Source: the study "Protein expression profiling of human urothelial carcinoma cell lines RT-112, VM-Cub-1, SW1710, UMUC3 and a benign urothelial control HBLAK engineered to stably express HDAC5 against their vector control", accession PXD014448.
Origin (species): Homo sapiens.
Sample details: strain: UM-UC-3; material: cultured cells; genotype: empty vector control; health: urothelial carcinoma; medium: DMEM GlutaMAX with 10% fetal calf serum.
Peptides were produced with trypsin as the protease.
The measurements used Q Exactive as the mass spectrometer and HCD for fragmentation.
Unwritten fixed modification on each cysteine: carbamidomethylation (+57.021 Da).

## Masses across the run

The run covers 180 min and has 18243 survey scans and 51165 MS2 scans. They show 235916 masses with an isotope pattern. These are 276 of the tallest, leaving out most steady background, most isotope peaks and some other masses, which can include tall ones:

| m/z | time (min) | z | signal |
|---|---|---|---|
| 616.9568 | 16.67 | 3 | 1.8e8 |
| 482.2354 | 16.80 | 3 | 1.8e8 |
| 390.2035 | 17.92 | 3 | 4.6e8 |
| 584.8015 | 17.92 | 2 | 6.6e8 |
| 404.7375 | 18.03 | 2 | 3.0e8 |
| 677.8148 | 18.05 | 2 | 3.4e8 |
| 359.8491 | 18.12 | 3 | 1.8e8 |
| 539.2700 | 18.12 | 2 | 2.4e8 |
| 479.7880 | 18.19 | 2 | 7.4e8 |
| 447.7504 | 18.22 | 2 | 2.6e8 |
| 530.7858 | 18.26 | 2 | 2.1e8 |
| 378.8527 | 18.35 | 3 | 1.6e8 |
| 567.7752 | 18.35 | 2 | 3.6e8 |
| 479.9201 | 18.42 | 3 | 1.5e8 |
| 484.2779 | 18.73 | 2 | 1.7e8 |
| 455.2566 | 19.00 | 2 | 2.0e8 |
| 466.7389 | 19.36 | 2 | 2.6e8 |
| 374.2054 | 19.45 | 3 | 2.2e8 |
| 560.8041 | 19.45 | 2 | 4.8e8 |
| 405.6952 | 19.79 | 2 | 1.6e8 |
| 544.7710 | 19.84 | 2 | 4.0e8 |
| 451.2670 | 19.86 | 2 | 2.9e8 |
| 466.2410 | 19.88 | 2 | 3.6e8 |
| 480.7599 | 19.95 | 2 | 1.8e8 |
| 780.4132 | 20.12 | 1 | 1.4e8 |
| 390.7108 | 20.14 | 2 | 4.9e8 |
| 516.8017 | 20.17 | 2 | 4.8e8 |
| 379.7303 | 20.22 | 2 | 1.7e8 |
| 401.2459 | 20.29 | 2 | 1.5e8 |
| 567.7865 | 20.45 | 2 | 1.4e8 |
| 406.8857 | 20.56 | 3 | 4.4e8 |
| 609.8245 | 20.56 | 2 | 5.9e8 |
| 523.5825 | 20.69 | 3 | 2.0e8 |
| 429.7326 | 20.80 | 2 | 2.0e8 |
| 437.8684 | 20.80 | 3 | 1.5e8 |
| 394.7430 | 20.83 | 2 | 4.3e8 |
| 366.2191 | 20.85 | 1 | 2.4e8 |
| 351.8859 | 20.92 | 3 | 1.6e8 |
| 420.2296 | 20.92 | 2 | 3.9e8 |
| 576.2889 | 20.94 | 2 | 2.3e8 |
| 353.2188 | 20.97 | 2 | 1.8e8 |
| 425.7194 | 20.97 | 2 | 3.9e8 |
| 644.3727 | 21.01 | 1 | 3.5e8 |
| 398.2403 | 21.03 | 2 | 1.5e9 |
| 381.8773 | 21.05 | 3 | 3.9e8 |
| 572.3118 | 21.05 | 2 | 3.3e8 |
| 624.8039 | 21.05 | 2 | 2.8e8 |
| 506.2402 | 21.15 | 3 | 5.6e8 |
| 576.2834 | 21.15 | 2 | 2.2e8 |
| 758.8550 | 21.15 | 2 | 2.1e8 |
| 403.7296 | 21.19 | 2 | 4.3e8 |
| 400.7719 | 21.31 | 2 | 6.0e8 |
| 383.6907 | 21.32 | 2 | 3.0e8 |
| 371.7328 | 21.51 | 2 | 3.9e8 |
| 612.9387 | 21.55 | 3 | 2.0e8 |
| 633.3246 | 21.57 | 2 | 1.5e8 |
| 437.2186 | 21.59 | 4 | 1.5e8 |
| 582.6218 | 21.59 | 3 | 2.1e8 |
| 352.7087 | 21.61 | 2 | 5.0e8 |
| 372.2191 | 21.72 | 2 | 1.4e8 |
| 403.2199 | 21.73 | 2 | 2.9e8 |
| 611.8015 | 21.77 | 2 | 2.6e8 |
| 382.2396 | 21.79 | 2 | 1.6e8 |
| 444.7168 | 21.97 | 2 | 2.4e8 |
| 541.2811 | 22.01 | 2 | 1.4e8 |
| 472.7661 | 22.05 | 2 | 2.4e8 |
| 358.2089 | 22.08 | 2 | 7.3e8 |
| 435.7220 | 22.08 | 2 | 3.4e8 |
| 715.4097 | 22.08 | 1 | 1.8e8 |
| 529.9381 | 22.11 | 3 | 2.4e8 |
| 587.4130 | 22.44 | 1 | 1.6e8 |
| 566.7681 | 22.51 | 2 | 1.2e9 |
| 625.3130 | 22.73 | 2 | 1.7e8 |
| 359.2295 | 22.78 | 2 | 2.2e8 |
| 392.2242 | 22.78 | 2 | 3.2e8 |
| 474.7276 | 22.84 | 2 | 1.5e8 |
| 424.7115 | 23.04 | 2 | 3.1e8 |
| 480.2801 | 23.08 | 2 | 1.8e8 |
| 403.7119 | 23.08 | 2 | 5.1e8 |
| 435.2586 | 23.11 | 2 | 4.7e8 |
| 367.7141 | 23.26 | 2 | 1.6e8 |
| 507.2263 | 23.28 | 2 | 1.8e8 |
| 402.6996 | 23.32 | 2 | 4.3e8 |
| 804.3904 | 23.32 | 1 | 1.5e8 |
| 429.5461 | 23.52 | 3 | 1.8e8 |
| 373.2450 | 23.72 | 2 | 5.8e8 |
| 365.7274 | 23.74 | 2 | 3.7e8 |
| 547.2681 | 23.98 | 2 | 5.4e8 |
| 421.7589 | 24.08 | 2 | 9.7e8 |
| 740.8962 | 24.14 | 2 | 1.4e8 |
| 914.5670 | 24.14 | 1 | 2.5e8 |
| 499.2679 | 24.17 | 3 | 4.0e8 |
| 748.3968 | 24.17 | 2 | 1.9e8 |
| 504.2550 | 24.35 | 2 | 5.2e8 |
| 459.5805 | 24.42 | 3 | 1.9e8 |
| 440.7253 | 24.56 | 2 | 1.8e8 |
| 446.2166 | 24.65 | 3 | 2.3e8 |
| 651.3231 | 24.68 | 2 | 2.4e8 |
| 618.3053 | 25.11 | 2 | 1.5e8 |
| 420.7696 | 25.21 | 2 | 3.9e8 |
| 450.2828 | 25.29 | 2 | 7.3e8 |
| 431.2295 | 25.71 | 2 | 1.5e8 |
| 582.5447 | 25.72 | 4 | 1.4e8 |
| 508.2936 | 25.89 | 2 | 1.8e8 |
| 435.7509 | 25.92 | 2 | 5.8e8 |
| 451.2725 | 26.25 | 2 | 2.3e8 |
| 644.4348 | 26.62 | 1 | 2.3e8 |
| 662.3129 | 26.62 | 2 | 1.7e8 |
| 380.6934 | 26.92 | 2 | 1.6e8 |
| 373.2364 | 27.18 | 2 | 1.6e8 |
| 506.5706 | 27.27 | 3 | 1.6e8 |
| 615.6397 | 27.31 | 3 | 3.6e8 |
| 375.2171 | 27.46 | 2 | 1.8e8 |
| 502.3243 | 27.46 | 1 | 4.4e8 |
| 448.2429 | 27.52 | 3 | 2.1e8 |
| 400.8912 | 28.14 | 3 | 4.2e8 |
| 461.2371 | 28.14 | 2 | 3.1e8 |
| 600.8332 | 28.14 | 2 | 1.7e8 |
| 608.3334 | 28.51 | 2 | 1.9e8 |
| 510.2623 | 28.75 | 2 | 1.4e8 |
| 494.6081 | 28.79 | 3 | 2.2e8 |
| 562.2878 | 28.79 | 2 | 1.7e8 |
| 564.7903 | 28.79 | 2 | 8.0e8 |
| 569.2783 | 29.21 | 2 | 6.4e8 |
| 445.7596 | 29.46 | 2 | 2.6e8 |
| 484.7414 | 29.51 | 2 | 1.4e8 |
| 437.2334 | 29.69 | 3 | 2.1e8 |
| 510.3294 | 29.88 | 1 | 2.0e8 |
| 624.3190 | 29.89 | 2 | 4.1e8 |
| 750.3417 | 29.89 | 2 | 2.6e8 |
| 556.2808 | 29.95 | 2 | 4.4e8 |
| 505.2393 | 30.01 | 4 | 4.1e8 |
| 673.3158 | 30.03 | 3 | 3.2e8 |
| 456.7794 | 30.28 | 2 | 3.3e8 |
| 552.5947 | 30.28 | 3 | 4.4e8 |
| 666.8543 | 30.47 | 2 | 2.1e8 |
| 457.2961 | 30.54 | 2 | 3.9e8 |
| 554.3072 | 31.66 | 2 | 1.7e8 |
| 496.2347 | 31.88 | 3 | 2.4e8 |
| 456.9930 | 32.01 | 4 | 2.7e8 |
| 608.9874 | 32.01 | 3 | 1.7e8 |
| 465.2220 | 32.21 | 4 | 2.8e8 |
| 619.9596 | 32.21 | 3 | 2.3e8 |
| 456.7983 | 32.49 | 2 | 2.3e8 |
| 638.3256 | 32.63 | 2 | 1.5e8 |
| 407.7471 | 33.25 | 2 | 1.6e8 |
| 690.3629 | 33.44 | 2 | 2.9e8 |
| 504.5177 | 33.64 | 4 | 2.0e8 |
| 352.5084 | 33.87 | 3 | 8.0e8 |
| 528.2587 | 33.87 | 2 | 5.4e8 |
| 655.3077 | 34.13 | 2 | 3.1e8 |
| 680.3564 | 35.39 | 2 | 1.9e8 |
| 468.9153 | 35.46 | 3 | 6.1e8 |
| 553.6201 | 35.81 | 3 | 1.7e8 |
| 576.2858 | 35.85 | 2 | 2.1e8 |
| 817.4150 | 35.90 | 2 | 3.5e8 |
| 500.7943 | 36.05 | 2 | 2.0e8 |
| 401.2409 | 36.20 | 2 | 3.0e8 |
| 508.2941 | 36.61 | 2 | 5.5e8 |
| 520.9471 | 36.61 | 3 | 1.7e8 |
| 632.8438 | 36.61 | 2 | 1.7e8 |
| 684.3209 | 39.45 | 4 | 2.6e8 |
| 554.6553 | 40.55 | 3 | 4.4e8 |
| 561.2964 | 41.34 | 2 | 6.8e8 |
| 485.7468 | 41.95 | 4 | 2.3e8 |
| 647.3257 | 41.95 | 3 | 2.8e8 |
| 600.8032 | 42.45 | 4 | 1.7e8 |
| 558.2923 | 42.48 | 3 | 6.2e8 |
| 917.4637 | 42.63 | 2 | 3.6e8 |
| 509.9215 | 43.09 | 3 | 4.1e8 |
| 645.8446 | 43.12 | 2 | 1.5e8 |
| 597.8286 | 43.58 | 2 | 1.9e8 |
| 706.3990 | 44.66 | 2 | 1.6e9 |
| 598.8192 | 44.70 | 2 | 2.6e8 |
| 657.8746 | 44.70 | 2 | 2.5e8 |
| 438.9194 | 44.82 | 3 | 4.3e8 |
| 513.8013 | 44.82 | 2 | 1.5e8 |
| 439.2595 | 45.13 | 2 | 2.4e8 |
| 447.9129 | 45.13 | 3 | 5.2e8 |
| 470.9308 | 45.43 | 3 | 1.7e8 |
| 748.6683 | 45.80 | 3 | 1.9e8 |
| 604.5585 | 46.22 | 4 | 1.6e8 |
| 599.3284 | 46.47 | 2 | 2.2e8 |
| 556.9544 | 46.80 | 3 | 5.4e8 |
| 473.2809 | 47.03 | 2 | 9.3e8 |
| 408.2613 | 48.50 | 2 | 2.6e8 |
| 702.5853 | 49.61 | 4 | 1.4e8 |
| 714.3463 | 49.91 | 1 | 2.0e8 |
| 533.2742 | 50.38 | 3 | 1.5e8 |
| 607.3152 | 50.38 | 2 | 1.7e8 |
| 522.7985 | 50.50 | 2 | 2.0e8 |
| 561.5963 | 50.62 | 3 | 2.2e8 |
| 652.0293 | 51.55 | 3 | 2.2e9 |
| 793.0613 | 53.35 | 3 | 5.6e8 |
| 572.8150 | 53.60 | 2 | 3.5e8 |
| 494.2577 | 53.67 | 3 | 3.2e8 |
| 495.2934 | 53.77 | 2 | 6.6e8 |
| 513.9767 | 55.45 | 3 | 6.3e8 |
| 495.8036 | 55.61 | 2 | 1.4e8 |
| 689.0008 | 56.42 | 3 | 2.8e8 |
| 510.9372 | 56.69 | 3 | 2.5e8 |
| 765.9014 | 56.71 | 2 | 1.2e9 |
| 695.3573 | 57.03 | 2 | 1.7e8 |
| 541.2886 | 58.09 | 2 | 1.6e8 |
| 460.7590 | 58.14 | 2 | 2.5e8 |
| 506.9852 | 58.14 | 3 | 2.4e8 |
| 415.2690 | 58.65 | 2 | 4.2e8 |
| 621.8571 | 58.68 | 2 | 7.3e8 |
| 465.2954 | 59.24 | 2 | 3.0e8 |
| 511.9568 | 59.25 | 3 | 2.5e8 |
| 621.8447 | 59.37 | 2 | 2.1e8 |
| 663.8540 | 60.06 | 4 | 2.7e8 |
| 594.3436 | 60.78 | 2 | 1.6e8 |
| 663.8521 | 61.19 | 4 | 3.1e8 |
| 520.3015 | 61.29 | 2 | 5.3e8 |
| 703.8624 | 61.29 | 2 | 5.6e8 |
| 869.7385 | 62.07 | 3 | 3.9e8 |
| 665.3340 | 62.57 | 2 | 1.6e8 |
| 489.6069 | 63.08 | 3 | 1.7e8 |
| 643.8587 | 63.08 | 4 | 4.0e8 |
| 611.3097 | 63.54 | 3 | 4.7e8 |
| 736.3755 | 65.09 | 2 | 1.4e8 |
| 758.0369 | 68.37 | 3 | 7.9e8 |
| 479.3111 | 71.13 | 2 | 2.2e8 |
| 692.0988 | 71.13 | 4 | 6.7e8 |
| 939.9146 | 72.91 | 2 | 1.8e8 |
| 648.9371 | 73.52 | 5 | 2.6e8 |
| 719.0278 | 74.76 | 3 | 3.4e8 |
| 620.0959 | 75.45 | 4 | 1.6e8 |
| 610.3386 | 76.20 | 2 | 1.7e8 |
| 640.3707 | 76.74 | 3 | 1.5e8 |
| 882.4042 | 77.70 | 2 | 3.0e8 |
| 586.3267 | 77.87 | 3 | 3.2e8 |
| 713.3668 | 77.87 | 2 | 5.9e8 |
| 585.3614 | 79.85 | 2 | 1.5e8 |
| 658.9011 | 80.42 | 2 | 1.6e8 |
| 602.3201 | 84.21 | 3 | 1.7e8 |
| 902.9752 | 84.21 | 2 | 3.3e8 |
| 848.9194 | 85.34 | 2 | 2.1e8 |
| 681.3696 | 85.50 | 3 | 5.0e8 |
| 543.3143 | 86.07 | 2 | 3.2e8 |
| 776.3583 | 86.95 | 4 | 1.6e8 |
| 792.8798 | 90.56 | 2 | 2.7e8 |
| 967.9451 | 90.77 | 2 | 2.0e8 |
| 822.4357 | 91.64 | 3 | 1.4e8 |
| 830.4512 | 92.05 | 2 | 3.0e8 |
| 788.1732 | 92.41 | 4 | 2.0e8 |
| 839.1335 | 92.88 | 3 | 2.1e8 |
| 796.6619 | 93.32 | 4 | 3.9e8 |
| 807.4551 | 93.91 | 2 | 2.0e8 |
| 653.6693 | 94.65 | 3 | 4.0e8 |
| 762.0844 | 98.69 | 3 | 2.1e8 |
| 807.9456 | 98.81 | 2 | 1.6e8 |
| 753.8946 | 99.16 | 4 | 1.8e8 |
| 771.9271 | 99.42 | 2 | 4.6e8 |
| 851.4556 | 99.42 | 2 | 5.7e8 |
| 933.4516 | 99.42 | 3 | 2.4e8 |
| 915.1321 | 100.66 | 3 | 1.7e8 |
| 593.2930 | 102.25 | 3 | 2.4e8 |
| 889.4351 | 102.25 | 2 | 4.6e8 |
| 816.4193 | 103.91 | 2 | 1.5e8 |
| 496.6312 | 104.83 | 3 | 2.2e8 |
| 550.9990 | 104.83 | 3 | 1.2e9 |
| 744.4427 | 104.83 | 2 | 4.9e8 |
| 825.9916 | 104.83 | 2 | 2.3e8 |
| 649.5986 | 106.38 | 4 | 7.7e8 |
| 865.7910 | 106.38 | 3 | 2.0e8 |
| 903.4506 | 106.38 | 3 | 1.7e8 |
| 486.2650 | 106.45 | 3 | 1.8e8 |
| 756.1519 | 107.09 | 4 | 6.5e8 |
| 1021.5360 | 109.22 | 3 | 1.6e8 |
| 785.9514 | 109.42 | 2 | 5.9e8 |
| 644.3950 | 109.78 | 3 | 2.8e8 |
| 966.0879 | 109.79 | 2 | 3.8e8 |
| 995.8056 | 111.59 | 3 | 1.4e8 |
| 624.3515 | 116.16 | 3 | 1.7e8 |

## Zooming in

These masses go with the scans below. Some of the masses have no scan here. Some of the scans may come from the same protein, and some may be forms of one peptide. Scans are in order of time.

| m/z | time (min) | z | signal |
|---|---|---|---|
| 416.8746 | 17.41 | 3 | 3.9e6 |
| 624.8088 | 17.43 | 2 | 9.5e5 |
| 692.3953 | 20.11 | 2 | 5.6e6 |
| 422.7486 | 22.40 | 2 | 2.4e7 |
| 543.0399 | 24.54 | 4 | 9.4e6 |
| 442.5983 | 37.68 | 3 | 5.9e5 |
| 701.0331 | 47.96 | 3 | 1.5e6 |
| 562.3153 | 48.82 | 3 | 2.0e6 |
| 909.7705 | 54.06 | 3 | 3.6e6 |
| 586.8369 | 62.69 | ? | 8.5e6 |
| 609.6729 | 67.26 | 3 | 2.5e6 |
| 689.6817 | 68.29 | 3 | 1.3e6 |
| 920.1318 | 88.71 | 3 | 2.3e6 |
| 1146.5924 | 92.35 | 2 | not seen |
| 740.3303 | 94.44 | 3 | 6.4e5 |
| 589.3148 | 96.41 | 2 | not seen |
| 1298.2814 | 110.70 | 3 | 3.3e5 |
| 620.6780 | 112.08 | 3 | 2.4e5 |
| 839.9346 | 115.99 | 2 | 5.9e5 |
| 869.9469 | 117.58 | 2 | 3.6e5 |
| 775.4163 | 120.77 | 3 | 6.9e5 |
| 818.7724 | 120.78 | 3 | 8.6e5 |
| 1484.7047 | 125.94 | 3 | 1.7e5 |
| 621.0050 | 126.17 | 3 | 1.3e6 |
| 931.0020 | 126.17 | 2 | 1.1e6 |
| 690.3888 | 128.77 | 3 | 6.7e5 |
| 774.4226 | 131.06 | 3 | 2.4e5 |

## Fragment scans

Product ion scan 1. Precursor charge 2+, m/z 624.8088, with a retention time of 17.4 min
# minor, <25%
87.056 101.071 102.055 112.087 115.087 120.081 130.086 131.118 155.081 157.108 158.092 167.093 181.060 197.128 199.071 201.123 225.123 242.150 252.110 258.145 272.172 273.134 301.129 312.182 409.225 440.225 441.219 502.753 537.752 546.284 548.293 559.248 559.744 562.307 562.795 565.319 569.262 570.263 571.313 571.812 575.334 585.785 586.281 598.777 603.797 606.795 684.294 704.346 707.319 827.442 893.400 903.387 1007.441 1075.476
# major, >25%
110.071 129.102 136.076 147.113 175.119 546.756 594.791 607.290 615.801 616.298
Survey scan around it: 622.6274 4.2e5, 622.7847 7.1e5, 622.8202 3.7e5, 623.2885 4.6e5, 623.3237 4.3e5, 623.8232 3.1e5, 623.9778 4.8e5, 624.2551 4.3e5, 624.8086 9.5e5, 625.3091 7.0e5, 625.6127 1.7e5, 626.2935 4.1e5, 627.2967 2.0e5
Annotation: 175.119 (y1+ +R); 565.319 (y4+ +RFS); 546.756 (y9++); 440.225 (b4+); 569.262 (b5+ +E); 684.294 (b6+ +D); 537.752 (b9++ +RFS); 157.108 (y1-H2O+); 158.092 (y1-NH3+); 548.293 (y4-NH3+); 1075.476 (y9-NH3+); 615.801 (prec-H2O++); 616.298 (prec-NH3++); 102.055 (Imm-E); 112.087 (Imm-R-NH3); 120.081 (Imm-F)
Best match: RGPEEDRFSR
How sure: 0.99
Source protein: Eukaryotic translation initiation factor 3 subunit A (EIF3A, Q14152)

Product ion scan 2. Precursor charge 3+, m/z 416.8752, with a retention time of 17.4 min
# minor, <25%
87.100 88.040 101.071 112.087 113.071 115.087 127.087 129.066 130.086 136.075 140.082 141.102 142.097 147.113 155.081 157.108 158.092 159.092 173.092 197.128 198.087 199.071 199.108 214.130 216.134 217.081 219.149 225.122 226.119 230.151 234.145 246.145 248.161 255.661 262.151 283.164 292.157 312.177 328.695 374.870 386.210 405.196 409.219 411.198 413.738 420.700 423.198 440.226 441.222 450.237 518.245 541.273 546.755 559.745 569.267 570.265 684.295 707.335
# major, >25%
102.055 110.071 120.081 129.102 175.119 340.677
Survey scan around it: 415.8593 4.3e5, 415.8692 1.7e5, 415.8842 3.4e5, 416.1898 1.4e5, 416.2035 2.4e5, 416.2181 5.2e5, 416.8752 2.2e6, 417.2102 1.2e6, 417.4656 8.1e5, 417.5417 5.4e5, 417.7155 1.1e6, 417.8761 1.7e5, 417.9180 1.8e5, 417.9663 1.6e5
The same neutral mass as scan 1, in a different charge state and at about the same time. Shared peaks include scan 1's b4+, b5+, b6+, y1+ and y9++.
Annotation: 175.119 (y1+ +R); 262.151 (y2+ +S); 409.219 (y3+ +F); 283.164 (y4++ +R); 340.677 (y5++ +D); 405.196 (y6++ +E); 518.245 (y8++ +PE); 546.755 (y9++ +G); 214.130 (b2+ +RG); 440.226 (b4+ +PE); 569.267 (b5+ +E); 684.295 (b6+ +D); 420.700 (b7++ +R); 157.108 (y1-H2O+); 158.092 (y1-NH3+); 423.198 (b4-NH3+); 541.273 (a5+); 411.198 (prec-NH3+++); 88.040 (Imm-D); 102.055 (Imm-E); 112.087 (Imm-R-NH3); 120.081 (Imm-F)
Best match: RGPEEDRFSR
How sure: 0.99
Source protein: Eukaryotic translation initiation factor 3 subunit A (EIF3A, Q14152)

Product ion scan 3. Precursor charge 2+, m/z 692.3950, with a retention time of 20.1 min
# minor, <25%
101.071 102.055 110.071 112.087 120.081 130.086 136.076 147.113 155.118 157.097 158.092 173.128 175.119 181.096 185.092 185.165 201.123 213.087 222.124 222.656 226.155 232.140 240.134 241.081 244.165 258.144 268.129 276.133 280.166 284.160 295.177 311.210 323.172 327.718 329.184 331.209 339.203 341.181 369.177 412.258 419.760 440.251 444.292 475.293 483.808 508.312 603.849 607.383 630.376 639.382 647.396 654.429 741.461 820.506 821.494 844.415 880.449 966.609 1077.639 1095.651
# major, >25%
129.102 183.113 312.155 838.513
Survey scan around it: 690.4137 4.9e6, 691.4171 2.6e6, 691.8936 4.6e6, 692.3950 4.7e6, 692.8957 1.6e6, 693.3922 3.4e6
Annotation: 175.119 (y1+ +R); 232.140 (y2+ +G); 331.209 (y3+ +V); 444.292 (y4+ +L); 654.429 (y6+ +PL); 327.718 (y6++); 741.461 (y7+ +S); 838.513 (y8+ +P); 419.760 (y8++); 966.609 (y9+ +K); 483.808 (y9++); 1095.651 (y10+ +E); 158.092 (y1-NH3+); 820.506 (y8-H2O+); 821.494 (y8-NH3+); 475.293 (y9-NH3++); 1077.639 (y10-H2O+); 508.312 (int(PSPLL)); 607.383 (int(PSPLLV)); 102.055 (Imm-E); 112.087 (Imm-R-NH3)
Best match: [Acetyl]-VM[Oxidation]EKPSPLLVGR
How sure: 0.90
Source protein: Ras GTPase-activating protein-binding protein 1 (G3BP1, Q13283) (or a close relative)

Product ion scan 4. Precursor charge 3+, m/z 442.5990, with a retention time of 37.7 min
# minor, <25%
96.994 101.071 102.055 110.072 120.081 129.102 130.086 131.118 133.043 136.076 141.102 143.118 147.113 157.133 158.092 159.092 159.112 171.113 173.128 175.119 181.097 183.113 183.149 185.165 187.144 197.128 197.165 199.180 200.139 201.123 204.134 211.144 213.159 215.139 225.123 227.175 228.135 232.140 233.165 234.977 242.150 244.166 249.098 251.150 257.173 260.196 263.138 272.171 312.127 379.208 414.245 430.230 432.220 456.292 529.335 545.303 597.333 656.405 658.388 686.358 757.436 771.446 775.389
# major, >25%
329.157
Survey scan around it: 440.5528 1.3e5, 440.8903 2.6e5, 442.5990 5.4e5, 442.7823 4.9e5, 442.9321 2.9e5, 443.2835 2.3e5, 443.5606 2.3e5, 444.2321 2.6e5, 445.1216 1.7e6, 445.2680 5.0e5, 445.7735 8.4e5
Annotation: 147.113 (y1+ +K); 260.196 (y2+ +L); 775.389 (y6+); 129.102 (y1-H2O+); 130.086 (y1-NH3+); 110.072 (Imm-H); 120.081 (Imm-F); 133.043 (Imm-C(cam))
Best match: KLPIVACFHLK
How sure: 0.65
Source protein: Ubiquitin carboxyl-terminal hydrolase 51 (USP51, Q70EK9) (or a close relative), if the peptide is right

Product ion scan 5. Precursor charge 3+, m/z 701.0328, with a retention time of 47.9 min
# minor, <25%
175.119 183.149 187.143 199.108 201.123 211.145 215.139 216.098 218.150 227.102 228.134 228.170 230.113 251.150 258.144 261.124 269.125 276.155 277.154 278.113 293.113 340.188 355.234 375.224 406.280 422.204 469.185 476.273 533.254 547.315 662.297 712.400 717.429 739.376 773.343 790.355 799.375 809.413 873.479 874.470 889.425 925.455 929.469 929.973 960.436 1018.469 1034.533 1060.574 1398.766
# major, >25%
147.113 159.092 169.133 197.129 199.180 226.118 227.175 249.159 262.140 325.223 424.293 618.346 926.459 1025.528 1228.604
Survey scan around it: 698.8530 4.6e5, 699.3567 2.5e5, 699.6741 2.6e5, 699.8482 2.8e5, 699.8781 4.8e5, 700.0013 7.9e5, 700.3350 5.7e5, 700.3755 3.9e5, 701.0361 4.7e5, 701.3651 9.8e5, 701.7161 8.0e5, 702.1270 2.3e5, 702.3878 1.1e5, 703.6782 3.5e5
Annotation: 147.113 (y1+ +K); 218.150 (y2+ +A); 533.254 (y5+ +ADE); 662.297 (y6+ +E); 790.355 (y7+ +Q); 889.425 (y8+ +V); 1018.469 (y9+ +E); 1228.604 (y11+ +PL); 230.113 (b3+ +AAS); 873.479 (b9+); 201.123 (y2-NH3+); 269.125 (b4-H2O+); 216.098 (int(ASG)); 325.223 (int(PVK)); 340.188 (int(PLE)); 424.293 (int(PVKV))
Best match: AASGYPVKVPLEVQEADEAK
How sure: 0.90
Source protein: Valine--tRNA ligase (VARS1, P26640)
Probable second peptide in the scan: LIQPDHPQISQQVAASLEK, charge 3, m/z 701.38; its peaks: 227.175 (b2+); 276.155 (y2+); 355.234 (b3+); 476.273 (y4+); 618.346 (y6+); 1398.766 (y13+)

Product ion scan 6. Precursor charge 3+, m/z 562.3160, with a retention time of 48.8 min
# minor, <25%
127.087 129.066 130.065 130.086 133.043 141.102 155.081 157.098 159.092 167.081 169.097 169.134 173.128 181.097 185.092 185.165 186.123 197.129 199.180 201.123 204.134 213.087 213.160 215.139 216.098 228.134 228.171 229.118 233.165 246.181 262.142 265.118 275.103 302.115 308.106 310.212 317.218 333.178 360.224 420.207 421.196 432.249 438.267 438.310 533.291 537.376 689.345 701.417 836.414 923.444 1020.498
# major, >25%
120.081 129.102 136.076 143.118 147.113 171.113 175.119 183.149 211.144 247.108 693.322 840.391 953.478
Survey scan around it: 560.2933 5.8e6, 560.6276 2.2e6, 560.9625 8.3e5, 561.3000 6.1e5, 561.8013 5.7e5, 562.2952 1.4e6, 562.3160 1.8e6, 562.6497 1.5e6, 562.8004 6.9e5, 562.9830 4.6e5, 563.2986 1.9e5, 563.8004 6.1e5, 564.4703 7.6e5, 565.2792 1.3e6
Annotation: 147.113 (y1+ +K); 204.134 (y2+ +G); 317.218 (y3+ +L); 432.249 (y4+ +D); 689.345 (y7+ +GAE); 836.414 (y8+ +F); 923.444 (y9+ +S); 1020.498 (y10+ +P); 228.171 (b2+ +KV); 438.310 (b4+ +PI); 537.376 (b5+ +V); 129.102 (y1-H2O+); 130.086 (y1-NH3+); 186.123 (y2-H2O+); 211.144 (b2-NH3+); 310.212 (int(VPI)); 120.081 (Imm-F)
Best match: KVPIVQPSFGAEDLGK
How sure: 0.99
Source protein: Dystonin (DST, Q03001)
Probable second peptide in the scan: AVIFCLSADK, charge 2, m/z 562.30; its peaks: 171.113 (b2+); 262.142 (y2+); 333.178 (y3+); 420.207 (y4+); 533.291 (y5+); 693.322 (y6+); 840.391 (y7+); 953.478 (y8+)

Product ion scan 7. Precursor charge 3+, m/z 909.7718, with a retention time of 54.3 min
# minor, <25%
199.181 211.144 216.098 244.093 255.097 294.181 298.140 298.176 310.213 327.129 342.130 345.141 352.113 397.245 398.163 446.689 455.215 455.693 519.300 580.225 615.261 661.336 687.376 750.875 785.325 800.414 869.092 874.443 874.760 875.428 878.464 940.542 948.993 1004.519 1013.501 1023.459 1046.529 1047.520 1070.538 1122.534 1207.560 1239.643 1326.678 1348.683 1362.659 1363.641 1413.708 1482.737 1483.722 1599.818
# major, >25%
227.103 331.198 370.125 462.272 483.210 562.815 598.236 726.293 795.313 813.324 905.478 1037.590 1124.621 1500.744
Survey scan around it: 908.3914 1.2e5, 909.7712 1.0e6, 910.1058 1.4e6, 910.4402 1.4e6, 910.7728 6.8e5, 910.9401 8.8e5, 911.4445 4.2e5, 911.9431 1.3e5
Annotation: no ion series assigned
Best match: no confident match

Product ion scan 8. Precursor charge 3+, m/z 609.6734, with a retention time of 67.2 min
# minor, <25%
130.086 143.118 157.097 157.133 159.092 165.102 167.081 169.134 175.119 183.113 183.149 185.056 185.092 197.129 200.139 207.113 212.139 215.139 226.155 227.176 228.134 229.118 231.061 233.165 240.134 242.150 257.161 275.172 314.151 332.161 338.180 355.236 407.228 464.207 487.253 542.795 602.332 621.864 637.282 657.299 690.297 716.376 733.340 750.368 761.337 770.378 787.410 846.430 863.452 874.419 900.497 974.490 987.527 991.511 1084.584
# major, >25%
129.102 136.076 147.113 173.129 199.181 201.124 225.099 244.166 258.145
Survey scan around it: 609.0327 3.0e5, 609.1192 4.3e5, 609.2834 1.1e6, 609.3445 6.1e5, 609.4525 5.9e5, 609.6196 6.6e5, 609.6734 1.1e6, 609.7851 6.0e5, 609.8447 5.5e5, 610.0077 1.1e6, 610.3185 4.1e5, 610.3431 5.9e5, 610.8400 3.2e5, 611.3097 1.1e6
Annotation: 147.113 (y1+ +K); 275.172 (y2+ +Q); 244.166 (y4++ +VI); 621.864 (y10++); 229.118 (b2+ +LD); 129.102 (y1-H2O+); 130.086 (y1-NH3+); 257.161 (y2-H2O+); 201.124 (a2+); 258.145 (a3+); 228.134 (int(GGI)); 136.076 (Imm-Y)
Best match: LDGGIEPYRLPEVIQK
How sure: 0.90
Source protein: REST corepressor 1 (RCOR1, Q9UKL0)

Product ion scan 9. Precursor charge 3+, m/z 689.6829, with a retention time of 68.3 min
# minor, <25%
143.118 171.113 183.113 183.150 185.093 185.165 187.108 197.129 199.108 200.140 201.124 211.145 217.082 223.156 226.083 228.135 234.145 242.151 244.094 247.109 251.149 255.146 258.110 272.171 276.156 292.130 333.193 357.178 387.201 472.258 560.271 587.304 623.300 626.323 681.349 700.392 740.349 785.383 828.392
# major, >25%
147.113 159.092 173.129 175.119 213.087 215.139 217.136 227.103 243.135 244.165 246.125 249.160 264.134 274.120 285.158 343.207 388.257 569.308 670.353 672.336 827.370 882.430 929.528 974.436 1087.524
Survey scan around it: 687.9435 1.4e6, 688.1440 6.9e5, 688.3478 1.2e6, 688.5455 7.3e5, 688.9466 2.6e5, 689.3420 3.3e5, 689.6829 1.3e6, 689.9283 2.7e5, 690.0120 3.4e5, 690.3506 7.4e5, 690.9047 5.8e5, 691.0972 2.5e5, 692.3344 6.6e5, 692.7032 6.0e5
Annotation: 175.119 (y1+ +R); 272.171 (y2+ +P); 343.207 (y3+ +A); 472.258 (y4+ +E); 569.308 (y5+ +P); 285.158 (y5++); 670.353 (y6+ +T); 785.383 (y7+ +D); 882.430 (y8+ +P); 587.304 (b5+); 700.392 (b6+ +L); 255.146 (y2-NH3+); 227.103 (b2-NH3+)
Best match: DKLTELLEENPDTPEAPR
How sure: 0.99
Source protein: Dystonin (DST, Q03001)

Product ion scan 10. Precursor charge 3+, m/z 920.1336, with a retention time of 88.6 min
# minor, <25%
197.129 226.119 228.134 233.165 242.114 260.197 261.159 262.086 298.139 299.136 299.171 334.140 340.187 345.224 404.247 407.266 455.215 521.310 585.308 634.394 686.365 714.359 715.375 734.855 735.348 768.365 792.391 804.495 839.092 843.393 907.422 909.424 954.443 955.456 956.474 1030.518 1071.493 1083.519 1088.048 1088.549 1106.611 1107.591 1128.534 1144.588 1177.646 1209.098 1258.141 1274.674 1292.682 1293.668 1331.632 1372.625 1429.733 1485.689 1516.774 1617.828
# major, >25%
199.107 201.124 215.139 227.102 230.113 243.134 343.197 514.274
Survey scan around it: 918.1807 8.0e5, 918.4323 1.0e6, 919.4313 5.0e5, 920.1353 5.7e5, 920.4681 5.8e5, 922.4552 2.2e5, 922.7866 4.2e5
Annotation: 514.274 (y6+); 585.308 (y7+ +A); 714.359 (y8+ +E); 843.393 (y9+ +E); 956.474 (y10+ +I); 1071.493 (y11+ +D); 1128.534 (y12+ +G); 1485.689 (y15+ +LED); 230.113 (b2+ +TQ); 343.197 (b3+ +L)
Best match: TQLVLYENALKLEDGDIEEAPGAGGR
How sure: 0.90
Source protein: FH1/FH2 domain-containing protein 1 (FHOD1, Q9Y613)

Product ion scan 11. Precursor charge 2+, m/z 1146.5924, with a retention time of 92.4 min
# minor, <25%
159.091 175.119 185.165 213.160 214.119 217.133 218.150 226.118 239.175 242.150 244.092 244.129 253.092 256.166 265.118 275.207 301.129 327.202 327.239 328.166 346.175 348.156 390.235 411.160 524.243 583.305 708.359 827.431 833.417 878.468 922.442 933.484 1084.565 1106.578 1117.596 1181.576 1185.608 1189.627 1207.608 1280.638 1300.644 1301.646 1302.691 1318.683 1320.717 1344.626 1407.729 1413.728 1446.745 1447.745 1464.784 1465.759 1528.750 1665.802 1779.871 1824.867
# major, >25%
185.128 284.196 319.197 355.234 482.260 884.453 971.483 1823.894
Annotation: 218.150 (y2+ +AK); 319.197 (y3+ +T); 482.260 (y4+ +Y); 583.305 (y5+ +T); 827.431 (y7+ +PF); 884.453 (y8+ +G); 971.483 (y9+ +S); 1084.565 (y10+ +L); 1185.608 (y11+ +T); 1300.644 (y12+ +D); 1413.728 (y13+ +L); 1528.750 (y14+ +D); 1665.802 (y15+ +H); 833.417 (y15++); 1823.894 (y17+ +GT); 185.128 (b2+ +AL); 284.196 (b3+ +V); 355.234 (b4+ +A); 878.468 (b9+); 1106.578 (b11+ +LD); 1320.717 (b13+ +TL); 1407.729 (b14+ +S); 1464.784 (b15+ +G); 1189.627 (b12-H2O+); 1302.691 (b13-H2O+); 1446.745 (b15-H2O+); 327.239 (a4+); 185.165 (int(LV-CO)); 213.160 (int(LV)); 242.150 (int(AIG)); 253.092 (int(HD)); 265.118 (int(TY)); 328.166 (int(PFT-H2O)); 346.175 (int(PFT)); 411.160 (int(GTHD)); 1301.646 (y12+ 13C); 1447.745 (b15-H2O+ 13C)
Best match: ALVAIGTHDLDTLSGPFTYTAK as its M+1 isotope
How sure: 0.90

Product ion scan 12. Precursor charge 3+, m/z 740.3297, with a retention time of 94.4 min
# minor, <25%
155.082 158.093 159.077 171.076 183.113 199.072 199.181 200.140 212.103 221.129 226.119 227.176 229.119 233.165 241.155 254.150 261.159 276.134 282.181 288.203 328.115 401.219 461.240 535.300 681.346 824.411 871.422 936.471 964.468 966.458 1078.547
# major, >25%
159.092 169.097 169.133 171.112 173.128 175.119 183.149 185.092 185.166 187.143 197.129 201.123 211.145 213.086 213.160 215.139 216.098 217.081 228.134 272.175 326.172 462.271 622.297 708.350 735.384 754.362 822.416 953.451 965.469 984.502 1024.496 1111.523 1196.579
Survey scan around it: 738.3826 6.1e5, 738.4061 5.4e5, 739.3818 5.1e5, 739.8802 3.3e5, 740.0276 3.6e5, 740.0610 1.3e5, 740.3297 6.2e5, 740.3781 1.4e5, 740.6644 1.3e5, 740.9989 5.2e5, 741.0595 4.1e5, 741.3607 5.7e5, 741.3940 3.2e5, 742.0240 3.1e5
Annotation: 175.119 (y1+ +R); 288.203 (y2+ +L); 462.271 (y4+ +SS); 622.297 (y5+ +C); 735.384 (y6+ +I); 822.416 (y7+ +S); 953.451 (y8+ +M); 1024.496 (y9+ +A); 1111.523 (y10+ +S); 213.086 (b2+ +DP); 328.115 (b3+ +D); 158.093 (y1-NH3+); 185.092 (a2+)
Best match: DPDDDKFFQSAMSICSSLR
How sure: 0.99
Source protein: Small ribosomal subunit protein mS39 (PTCD3, Q96EY7)

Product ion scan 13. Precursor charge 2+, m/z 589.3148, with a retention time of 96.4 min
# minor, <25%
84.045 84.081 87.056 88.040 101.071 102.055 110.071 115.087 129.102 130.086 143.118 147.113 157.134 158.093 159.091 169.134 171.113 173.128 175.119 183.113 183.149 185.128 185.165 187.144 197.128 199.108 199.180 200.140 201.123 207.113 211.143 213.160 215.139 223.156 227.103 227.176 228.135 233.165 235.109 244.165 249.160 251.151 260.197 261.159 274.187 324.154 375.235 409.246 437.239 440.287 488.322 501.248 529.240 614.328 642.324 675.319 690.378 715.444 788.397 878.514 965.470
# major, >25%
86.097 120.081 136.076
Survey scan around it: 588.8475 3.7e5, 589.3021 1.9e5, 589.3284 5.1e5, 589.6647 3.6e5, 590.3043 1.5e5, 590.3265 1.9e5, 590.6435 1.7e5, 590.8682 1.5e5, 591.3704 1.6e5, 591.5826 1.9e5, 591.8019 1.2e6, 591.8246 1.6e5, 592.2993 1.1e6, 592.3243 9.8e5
Annotation: no ion series assigned
Best match: unassigned
Part of the spectrum fits: QNRFEIVYNLLSLR, charge 3, m/z 589.00; its peaks: 175.119 (y1+); 375.235 (y3+); 488.322 (y4+); 675.319 (b5+); 715.444 (y6+); 878.514 (y7+)

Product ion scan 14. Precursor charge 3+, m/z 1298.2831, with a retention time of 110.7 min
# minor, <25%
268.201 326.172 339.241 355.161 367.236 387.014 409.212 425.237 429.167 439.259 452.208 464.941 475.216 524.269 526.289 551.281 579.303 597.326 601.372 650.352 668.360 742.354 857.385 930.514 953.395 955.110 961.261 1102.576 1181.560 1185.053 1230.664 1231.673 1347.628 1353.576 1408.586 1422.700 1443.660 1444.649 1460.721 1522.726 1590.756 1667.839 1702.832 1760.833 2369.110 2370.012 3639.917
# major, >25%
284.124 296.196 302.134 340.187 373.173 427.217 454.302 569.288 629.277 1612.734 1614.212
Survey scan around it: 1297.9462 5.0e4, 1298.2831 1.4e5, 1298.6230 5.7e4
Annotation: 454.302 (y4+); 601.372 (y5+ +F); 930.514 (y8+ +VET); 1102.576 (y10+ +GD); 1230.664 (y11+ +K); 1460.721 (y13+ +DD); 1702.832 (y15+ +IE); 1612.734 (y29++); 302.134 (b3+ +ETA); 373.173 (b4+ +A); 569.288 (b6+ +PV); 668.360 (b7+ +V); 339.241 (y3-H2O+); 284.124 (b3-H2O+); 355.161 (b4-H2O+); 452.208 (b5-H2O+); 551.281 (b6-H2O+); 650.352 (b7-H2O+); 296.196 (int(PVV)); 326.172 (int(VPE)); 340.187 (int(PEL)); 367.236 (int(APVV)); 425.237 (int(VVPE)); 427.217 (int(PELS)); 475.216 (int(ETFP)); 629.277 (int(PELSSD)); 1231.673 (y11+ 13C)
Best match: ETAAPVVPELSSDIDSSNFDDIEDDKGDVETFPIPK as its M+1 isotope
How sure: 0.80
Also possible: ETAAPVVPELSSDIDSSN[Deamidated]FDDIEDDKGDVETFPIPK (prob. 0.05)
The 1 Da shift has two readings: isotope or deamidation.
Source protein: Rho-associated protein kinase 2 (ROCK2, O75116)

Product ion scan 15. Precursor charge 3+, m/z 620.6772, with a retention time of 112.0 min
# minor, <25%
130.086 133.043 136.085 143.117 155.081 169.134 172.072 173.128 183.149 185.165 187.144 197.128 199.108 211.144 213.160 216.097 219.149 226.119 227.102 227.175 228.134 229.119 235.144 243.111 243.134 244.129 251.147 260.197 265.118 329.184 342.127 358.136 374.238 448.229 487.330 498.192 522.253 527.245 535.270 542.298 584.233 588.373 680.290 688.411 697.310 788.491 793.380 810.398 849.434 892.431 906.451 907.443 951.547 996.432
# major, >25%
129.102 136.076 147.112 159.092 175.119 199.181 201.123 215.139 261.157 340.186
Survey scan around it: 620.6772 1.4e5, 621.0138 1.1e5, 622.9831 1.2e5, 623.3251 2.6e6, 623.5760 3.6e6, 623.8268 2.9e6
Annotation: 147.112 (y1+ +K); 261.157 (y2+ +N); 374.238 (y3+ +I); 487.330 (y4+ +L); 588.373 (y5+ +T); 788.491 (y7+ +TV); 951.547 (y8+ +Y); 172.072 (b2+ +NG); 243.111 (b3+ +A); 358.136 (b4+ +D); 584.233 (b6+ +PE); 697.310 (b7+ +L); 810.398 (b8+ +L); 129.102 (y1-H2O+); 130.086 (y1-NH3+); 244.129 (y2-NH3+); 680.290 (b7-NH3+); 793.380 (b8-NH3+); 892.431 (b9-NH3+); 340.186 (int(PEL)); 342.127 (int(DPE)); 136.076 (Imm-Y)
Best match: NGADPELLVYTVTLINK
How sure: 0.99
Source protein: FH1/FH2 domain-containing protein 1 (FHOD1, Q9Y613)

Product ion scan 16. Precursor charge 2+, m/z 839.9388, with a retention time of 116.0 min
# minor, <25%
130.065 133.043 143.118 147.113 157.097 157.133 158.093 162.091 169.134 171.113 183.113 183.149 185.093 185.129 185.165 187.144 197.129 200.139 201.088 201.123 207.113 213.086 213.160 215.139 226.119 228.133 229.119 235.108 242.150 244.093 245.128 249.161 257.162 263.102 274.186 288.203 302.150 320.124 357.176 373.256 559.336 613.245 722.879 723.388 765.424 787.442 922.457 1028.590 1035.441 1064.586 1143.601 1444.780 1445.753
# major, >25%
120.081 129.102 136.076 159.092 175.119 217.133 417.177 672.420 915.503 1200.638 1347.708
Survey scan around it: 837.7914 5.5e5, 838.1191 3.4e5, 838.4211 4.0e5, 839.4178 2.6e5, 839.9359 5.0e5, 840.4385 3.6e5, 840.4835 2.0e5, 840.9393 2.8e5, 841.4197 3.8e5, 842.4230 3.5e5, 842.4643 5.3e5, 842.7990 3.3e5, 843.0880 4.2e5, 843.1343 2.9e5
Annotation: 175.119 (y1+ +R); 274.186 (y2+ +V); 373.256 (y3+ +V); 559.336 (y4+ +W); 672.420 (y5+ +I); 787.442 (y6+ +D); 915.503 (y7+ +Q); 1028.590 (y8+ +I); 1200.638 (y10+ +GD); 1347.708 (y11+ +F); 722.879 (y12++ +P); 235.108 (b2+ +FS); 158.093 (y1-NH3+); 257.162 (y2-NH3+); 207.113 (a2+); 157.097 (int(SP-CO)); 185.093 (int(SP)); 201.123 (int(DI-CO)); 217.133 (int(PF-CO)); 229.119 (int(DI)); 242.150 (int(IQ)); 244.093 (int(QD)); 245.128 (int(PF)); 302.150 (int(PFG)); 320.124 (int(FGD)); 357.176 (int(DIQ)); 417.177 (int(PFGD)); 120.081 (Imm-F); 159.092 (Imm-W)
Best match: FSPFGDIQDIWVVR
How sure: 0.99
Source protein: RNA-binding protein 45 (RBM45, Q8IUH3)

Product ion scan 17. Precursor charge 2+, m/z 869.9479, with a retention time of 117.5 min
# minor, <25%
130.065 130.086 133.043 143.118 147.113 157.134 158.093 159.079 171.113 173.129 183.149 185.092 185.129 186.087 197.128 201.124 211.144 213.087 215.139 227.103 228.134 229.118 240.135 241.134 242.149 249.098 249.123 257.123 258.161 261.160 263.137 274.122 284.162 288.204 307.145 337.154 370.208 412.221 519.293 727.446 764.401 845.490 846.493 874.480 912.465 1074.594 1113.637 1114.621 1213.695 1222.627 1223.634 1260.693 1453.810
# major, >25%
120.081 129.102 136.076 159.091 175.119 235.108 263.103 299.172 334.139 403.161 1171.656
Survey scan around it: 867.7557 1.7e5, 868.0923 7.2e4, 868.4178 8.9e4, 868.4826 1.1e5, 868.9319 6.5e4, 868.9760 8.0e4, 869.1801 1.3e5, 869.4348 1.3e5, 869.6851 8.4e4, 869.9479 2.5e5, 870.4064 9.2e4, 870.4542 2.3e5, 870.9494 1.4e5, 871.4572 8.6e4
Annotation: 147.113 (y1+ +K); 519.293 (y4+ +QML); 874.480 (y7+ +NLQ); 1074.594 (y9+ +SI); 1171.656 (y10+ +P); 263.103 (b2+ +DF); 334.139 (b3+ +A); 129.102 (y1-H2O+); 130.086 (y1-NH3+); 403.161 (b4-H2O+); 235.108 (a2+); 370.208 (int(LQQ)); 412.221 (int(PSIN)); 120.081 (Imm-F)
Best match: DFASFPSINLQQMLK
How sure: 0.99
Source protein: Protein O-glucosyltransferase 3 (POGLUT3, Q7Z4H8)

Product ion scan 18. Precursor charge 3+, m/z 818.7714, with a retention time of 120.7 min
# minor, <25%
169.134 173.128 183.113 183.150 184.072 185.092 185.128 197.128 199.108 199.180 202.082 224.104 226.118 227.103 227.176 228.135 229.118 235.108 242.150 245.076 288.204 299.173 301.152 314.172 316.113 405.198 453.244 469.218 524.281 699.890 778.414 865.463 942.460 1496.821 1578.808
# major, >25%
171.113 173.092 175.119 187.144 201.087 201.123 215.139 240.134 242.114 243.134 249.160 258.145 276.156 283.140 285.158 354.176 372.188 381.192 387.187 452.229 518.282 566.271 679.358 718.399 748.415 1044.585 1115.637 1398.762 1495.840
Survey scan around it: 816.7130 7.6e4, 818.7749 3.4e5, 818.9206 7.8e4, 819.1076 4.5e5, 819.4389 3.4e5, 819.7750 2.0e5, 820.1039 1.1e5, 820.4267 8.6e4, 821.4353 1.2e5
Annotation: 276.156 (y2+ +EK); 405.198 (y3+ +E); 518.282 (y4+ +L); 718.399 (y6+ +SI); 1044.585 (y9+ +NLV); 1115.637 (y10+ +A); 1398.762 (y12+ +PW); 699.890 (y12++); 748.415 (y13++ +P); 171.113 (b2+ +AV); 285.158 (b3+ +N); 372.188 (b4+ +S); 258.145 (y2-H2O+); 387.187 (y3-H2O+); 354.176 (b4-H2O+); 453.244 (b5-H2O+); 524.281 (b6-H2O+); 942.460 (b11-NH3+); 173.128 (int(SI-CO)); 183.113 (int(SI-H2O)); 184.072 (int(NS-H2O)); 199.180 (int(IL-CO)); 201.123 (int(SI)); 202.082 (int(NS)); 215.139 (int(LE-CO)); 226.118 (int(GAP)); 227.176 (int(IL)); 228.135 (int(NL)); 243.134 (int(LE)); 283.140 (int(VNS-H2O)); 299.173 (int(ANL)); 301.152 (int(VNS)); 381.192 (int(PPW)); 452.229 (int(APPW)); 469.218 (int(PWAN)); 566.271 (int(PPWAN)); 679.358 (int(PPWANL))
Best match: AVNSVASTTGAPPWANLVSILEEK
How sure: 0.90
Source protein: FH1/FH2 domain-containing protein 1 (FHOD1, Q9Y613)

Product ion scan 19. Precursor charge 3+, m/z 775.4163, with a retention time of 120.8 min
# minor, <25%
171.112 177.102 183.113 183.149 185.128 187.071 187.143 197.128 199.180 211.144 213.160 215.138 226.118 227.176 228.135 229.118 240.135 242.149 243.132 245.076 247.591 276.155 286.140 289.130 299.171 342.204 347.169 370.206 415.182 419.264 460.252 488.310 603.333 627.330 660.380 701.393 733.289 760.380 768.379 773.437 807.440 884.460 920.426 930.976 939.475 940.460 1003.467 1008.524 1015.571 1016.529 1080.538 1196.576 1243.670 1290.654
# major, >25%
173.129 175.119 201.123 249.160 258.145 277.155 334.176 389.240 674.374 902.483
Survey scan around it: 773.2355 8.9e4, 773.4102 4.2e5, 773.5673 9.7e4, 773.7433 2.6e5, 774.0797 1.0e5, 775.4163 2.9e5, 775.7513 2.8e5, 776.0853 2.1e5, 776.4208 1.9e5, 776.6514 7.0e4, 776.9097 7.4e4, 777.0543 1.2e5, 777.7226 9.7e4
Annotation: 276.155 (y2+ +EK); 389.240 (y3+ +L); 488.310 (y4+ +V); 603.333 (y5+ +D); 674.374 (y6+ +A); 773.437 (y7+ +V); 902.483 (y8+ +E); 1015.571 (y9+ +L); 1243.670 (y11+ +DL); 939.475 (y16++); 277.155 (b2+ +LY); 334.176 (b3+ +G); 1196.576 (b10+); 258.145 (y2-H2O+); 884.460 (y8-H2O+); 930.976 (y16-NH3++); 1016.529 (b18-NH3++); 249.160 (a2+); 171.112 (int(GI)); 187.071 (int(AD)); 199.180 (int(LL-CO)); 201.123 (int(DL-CO)); 213.160 (int(VL)); 215.138 (int(LE-CO)); 227.176 (int(LL)); 229.118 (int(DL)); 242.149 (int(IQ)); 243.132 (int(LE)); 286.140 (int(VAD)); 289.130 (int(CK)); 299.171 (int(GIQ)); 342.204 (int(DLL)); 347.169 (int(QAF)); 370.206 (int(GIQA)); 415.182 (int(EVAD))
Best match: LYGIQAFCKDLLEVADVLEK
How sure: 0.99
Source protein: GrpE protein homolog 1, mitochondrial (GRPEL1, Q9HAV7)

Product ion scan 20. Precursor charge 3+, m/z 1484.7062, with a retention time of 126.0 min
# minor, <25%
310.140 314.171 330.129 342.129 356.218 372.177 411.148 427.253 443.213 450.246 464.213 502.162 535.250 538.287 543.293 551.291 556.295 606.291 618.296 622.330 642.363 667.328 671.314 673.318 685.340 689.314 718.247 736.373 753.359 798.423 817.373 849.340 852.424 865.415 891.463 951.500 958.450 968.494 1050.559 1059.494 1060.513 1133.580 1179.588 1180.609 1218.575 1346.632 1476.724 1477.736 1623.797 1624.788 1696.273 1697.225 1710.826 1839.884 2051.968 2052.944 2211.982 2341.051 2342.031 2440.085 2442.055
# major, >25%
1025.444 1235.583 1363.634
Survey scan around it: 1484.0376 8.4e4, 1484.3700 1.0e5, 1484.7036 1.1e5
Annotation: 450.246 (y3+ +FQR); 551.291 (y4+ +T); 622.330 (y5+ +A); 736.373 (y6+ +N); 865.415 (y7+ +E); 1025.444 (y8+ +C); 1235.583 (y10+ +PI); 618.296 (y10++); 1363.634 (y11+ +Q); 1476.724 (y12+ +I); 1623.797 (y13+ +F); 1710.826 (y14+ +S); 1839.884 (y15+ +E); 2051.968 (y17+ +PD); 2211.982 (y18+ +C); 2440.085 (y20+ +VE); 356.218 (b3+ +EIL); 427.253 (b4+ +A); 556.295 (b5+ +E); 685.340 (b6+ +E); 798.423 (b7+ +L); 958.450 (b8+ +C); 1059.494 (b9+ +T); 1346.632 (y11-NH3+); 673.318 (y11-H2O++); 538.287 (b5-H2O+); 667.328 (b6-H2O+); 310.140 (int(PPD)); 314.171 (int(LAE)); 330.129 (int(AEE)); 342.129 (int(PDE)); 372.177 (int(EEL)); 443.213 (int(LAEE)); 464.213 (int(PPDPG)); 502.162 (int(ECPD)); 535.250 (int(PPDPGA)); 543.293 (int(PGAAFV)); 689.314 (int(PDESFI)); 1477.736 (y12+ 13C); 1624.788 (y13+ 13C)
Best match: EILAEELCTPPDPGAAFVVVECPDESFIQPICENATFQR as its M+3 isotope
How sure: 0.99
Source protein: Zinc phosphodiesterase ELAC protein 2 (ELAC2, Q9BQ52)

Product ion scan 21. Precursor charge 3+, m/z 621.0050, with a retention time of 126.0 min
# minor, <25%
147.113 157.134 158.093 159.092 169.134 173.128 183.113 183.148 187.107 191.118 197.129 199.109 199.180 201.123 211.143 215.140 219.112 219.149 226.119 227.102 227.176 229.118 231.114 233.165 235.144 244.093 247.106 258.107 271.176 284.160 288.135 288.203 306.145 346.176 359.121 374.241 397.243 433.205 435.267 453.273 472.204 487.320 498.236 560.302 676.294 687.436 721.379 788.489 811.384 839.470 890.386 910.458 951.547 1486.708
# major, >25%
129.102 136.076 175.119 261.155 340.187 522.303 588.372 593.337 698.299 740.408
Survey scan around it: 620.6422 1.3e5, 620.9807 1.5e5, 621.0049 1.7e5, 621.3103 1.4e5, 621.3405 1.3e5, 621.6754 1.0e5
Against scan 15, the neutral mass is about 0.98 Da heavier. The peaks in common include scan 15's y1+, y2+, y3+, y4+, y5+, y7+ and y8+. Shifted by that mass: that scan's b3+ to 244.093, b4+ to 359.121, b7+ to 698.299, b8+ to 811.384.
Annotation: 147.113 (y1+ +K); 261.155 (y2+ +N); 374.241 (y3+ +I); 487.320 (y4+ +L); 588.372 (y5+ +T); 687.436 (y6+ +V); 788.489 (y7+ +T); 951.547 (y8+ +Y); 244.093 (b3+ +N[Deamidated]GA); 359.121 (b4+ +D); 698.299 (b7+ +PEL); 811.384 (b8+ +L); 910.458 (b9+ +V); 129.102 (y1-H2O+); 340.187 (int(PEL)); 453.273 (int(PELL)); 136.076 (Imm-Y)
Best match: N[Deamidated]GADPELLVYTVTLINK
How sure: 0.98
Source protein: FH1/FH2 domain-containing protein 1 (FHOD1, Q9Y613)

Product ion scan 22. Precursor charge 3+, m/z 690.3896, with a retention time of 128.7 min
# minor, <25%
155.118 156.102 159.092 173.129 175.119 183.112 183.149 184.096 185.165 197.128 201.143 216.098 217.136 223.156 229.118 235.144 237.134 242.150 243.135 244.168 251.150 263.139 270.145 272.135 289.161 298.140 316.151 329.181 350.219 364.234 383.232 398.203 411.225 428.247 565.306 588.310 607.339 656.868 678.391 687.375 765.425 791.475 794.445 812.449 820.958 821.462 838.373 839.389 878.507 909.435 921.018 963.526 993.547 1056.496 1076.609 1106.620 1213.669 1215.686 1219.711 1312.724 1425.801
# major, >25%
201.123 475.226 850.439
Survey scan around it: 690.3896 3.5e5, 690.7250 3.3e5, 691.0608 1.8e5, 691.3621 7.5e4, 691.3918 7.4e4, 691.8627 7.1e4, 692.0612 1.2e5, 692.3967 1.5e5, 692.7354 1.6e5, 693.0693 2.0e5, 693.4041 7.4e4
Annotation: 175.119 (y1+ +R); 289.161 (y2+ +N); 475.226 (y4+ +GE); 588.310 (y5+ +I); 687.375 (y6+ +V); 850.439 (y7+ +Y); 963.526 (y8+ +I); 1076.609 (y9+ +L); 1213.669 (y10+ +H); 607.339 (y10++); 1312.724 (y11+ +V); 656.868 (y11++); 820.958 (y14++ +SQL); 921.018 (y16++ +SL); 229.118 (b2+ +DL); 316.151 (b3+ +S); 1106.620 (b10+); 1219.711 (b11+ +I); 272.135 (y2-NH3+); 812.449 (y14-NH3++); 298.140 (b3-H2O+); 411.225 (b4-H2O+); 201.123 (a2+); 216.098 (int(SQ)); 223.156 (int(HL-CO)); 235.144 (int(YV-CO)); 237.134 (int(VH)); 242.150 (int(QL)); 251.150 (int(HL)); 263.139 (int(YV)); 329.181 (int(LSQ)); 350.219 (int(LVH)); 364.234 (int(HLI)); 428.247 (int(SQLV)); 821.462 (y14++ 13C)
Best match: DLSLSQLVHLIYVIGENR
How sure: 0.90
Source protein: FAST kinase domain-containing protein 5, mitochondrial (FASTKD5, Q7L8L6)

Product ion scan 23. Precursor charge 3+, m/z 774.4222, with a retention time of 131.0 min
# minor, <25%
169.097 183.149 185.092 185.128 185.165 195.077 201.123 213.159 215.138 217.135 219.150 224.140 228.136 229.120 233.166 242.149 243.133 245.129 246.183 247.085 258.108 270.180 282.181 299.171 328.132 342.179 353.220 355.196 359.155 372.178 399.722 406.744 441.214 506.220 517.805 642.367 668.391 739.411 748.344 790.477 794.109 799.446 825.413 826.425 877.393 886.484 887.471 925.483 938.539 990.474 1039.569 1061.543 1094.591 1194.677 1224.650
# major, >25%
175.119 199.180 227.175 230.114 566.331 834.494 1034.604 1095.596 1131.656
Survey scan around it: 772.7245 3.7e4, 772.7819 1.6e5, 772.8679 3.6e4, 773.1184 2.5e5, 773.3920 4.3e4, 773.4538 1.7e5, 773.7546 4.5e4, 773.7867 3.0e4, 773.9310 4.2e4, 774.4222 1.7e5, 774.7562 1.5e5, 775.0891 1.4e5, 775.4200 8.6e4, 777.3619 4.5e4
Annotation: 246.183 (y2+ +VK); 282.181 (y5++ +VAF); 790.477 (y8+ +GGL); 1034.604 (y10+ +PF); 517.805 (y10++); 1131.656 (y11+ +P); 566.331 (y11++); 230.114 (b2+ +TQ); 359.155 (b3+ +E); 506.220 (b4+ +F); 748.344 (b6+ +IE); 877.393 (b7+ +E); 990.474 (b8+ +L); 228.136 (int(GGL)); 270.180 (int(GLV)); 342.179 (int(PPF)); 372.178 (int(IEE))
Best match: TQEFIEELLSPPFGGLVAFVK
How sure: 0.99
Source protein: Vacuolar protein sorting-associated protein 52 homolog (VPS52, Q8N1B4)

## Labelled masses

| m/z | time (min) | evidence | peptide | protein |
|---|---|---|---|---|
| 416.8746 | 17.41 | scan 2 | RGPEEDRFSR | EIF3A |
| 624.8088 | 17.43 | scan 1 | RGPEEDRFSR | EIF3A |
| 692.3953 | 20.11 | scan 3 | [Acetyl]-VM[Oxidation]EKPSPLLVGR | G3BP1 (or a close relative) |
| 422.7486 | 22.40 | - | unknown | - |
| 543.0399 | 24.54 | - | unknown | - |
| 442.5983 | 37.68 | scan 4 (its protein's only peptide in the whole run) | KLPIVACFHLK (uncertain) | USP51 (or a close relative), if the peptide is right (rests on one peptide) |
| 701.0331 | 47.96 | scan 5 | AASGYPVKVPLEVQEADEAK | VARS1 |
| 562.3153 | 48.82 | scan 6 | KVPIVQPSFGAEDLGK | DST |
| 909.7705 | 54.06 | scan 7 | unknown | - |
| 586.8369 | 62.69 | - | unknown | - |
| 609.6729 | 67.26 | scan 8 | LDGGIEPYRLPEVIQK | RCOR1 |
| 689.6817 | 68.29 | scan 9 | DKLTELLEENPDTPEAPR | DST |
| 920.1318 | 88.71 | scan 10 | TQLVLYENALKLEDGDIEEAPGAGGR | FHOD1 |
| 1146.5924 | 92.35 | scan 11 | ALVAIGTHDLDTLSGPFTYTAK as its M+1 isotope | - |
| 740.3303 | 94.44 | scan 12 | DPDDDKFFQSAMSICSSLR | PTCD3 |
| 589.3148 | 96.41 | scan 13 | unknown | - |
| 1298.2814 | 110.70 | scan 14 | ETAAPVVPELSSDIDSSNFDDIEDDKGDVETFPIPK as its M+1 isotope (uncertain) | ROCK2 |
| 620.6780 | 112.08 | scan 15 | NGADPELLVYTVTLINK | FHOD1 |
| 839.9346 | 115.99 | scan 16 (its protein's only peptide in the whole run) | FSPFGDIQDIWVVR | RBM45 (rests on one peptide) |
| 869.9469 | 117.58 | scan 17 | DFASFPSINLQQMLK | POGLUT3 |
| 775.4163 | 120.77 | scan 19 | LYGIQAFCKDLLEVADVLEK | GRPEL1 |
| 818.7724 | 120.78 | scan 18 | AVNSVASTTGAPPWANLVSILEEK | FHOD1 |
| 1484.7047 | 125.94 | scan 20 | EILAEELCTPPDPGAAFVVVECPDESFIQPICENATFQR as its M+3 isotope | ELAC2 |
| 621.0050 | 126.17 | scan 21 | N[Deamidated]GADPELLVYTVTLINK | FHOD1 |
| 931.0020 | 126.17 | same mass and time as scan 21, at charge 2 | N[Deamidated]GADPELLVYTVTLINK | FHOD1 |
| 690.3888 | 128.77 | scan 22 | DLSLSQLVHLIYVIGENR | FASTKD5 |
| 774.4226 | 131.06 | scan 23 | TQEFIEELLSPPFGGLVAFVK | VPS52 |

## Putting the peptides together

- Scans 6 and 9: 2 peptides of Dystonin (DST, Q03001). These scans cover residues 4394-4409 and 4577-4594 of its 7570 residues.
- Scans 10, 15, 18 and 21: 3 peptides of FH1/FH2 domain-containing protein 1 (FHOD1, Q9Y613). These scans cover residues 243-283 and 325-350 of its 1164 residues.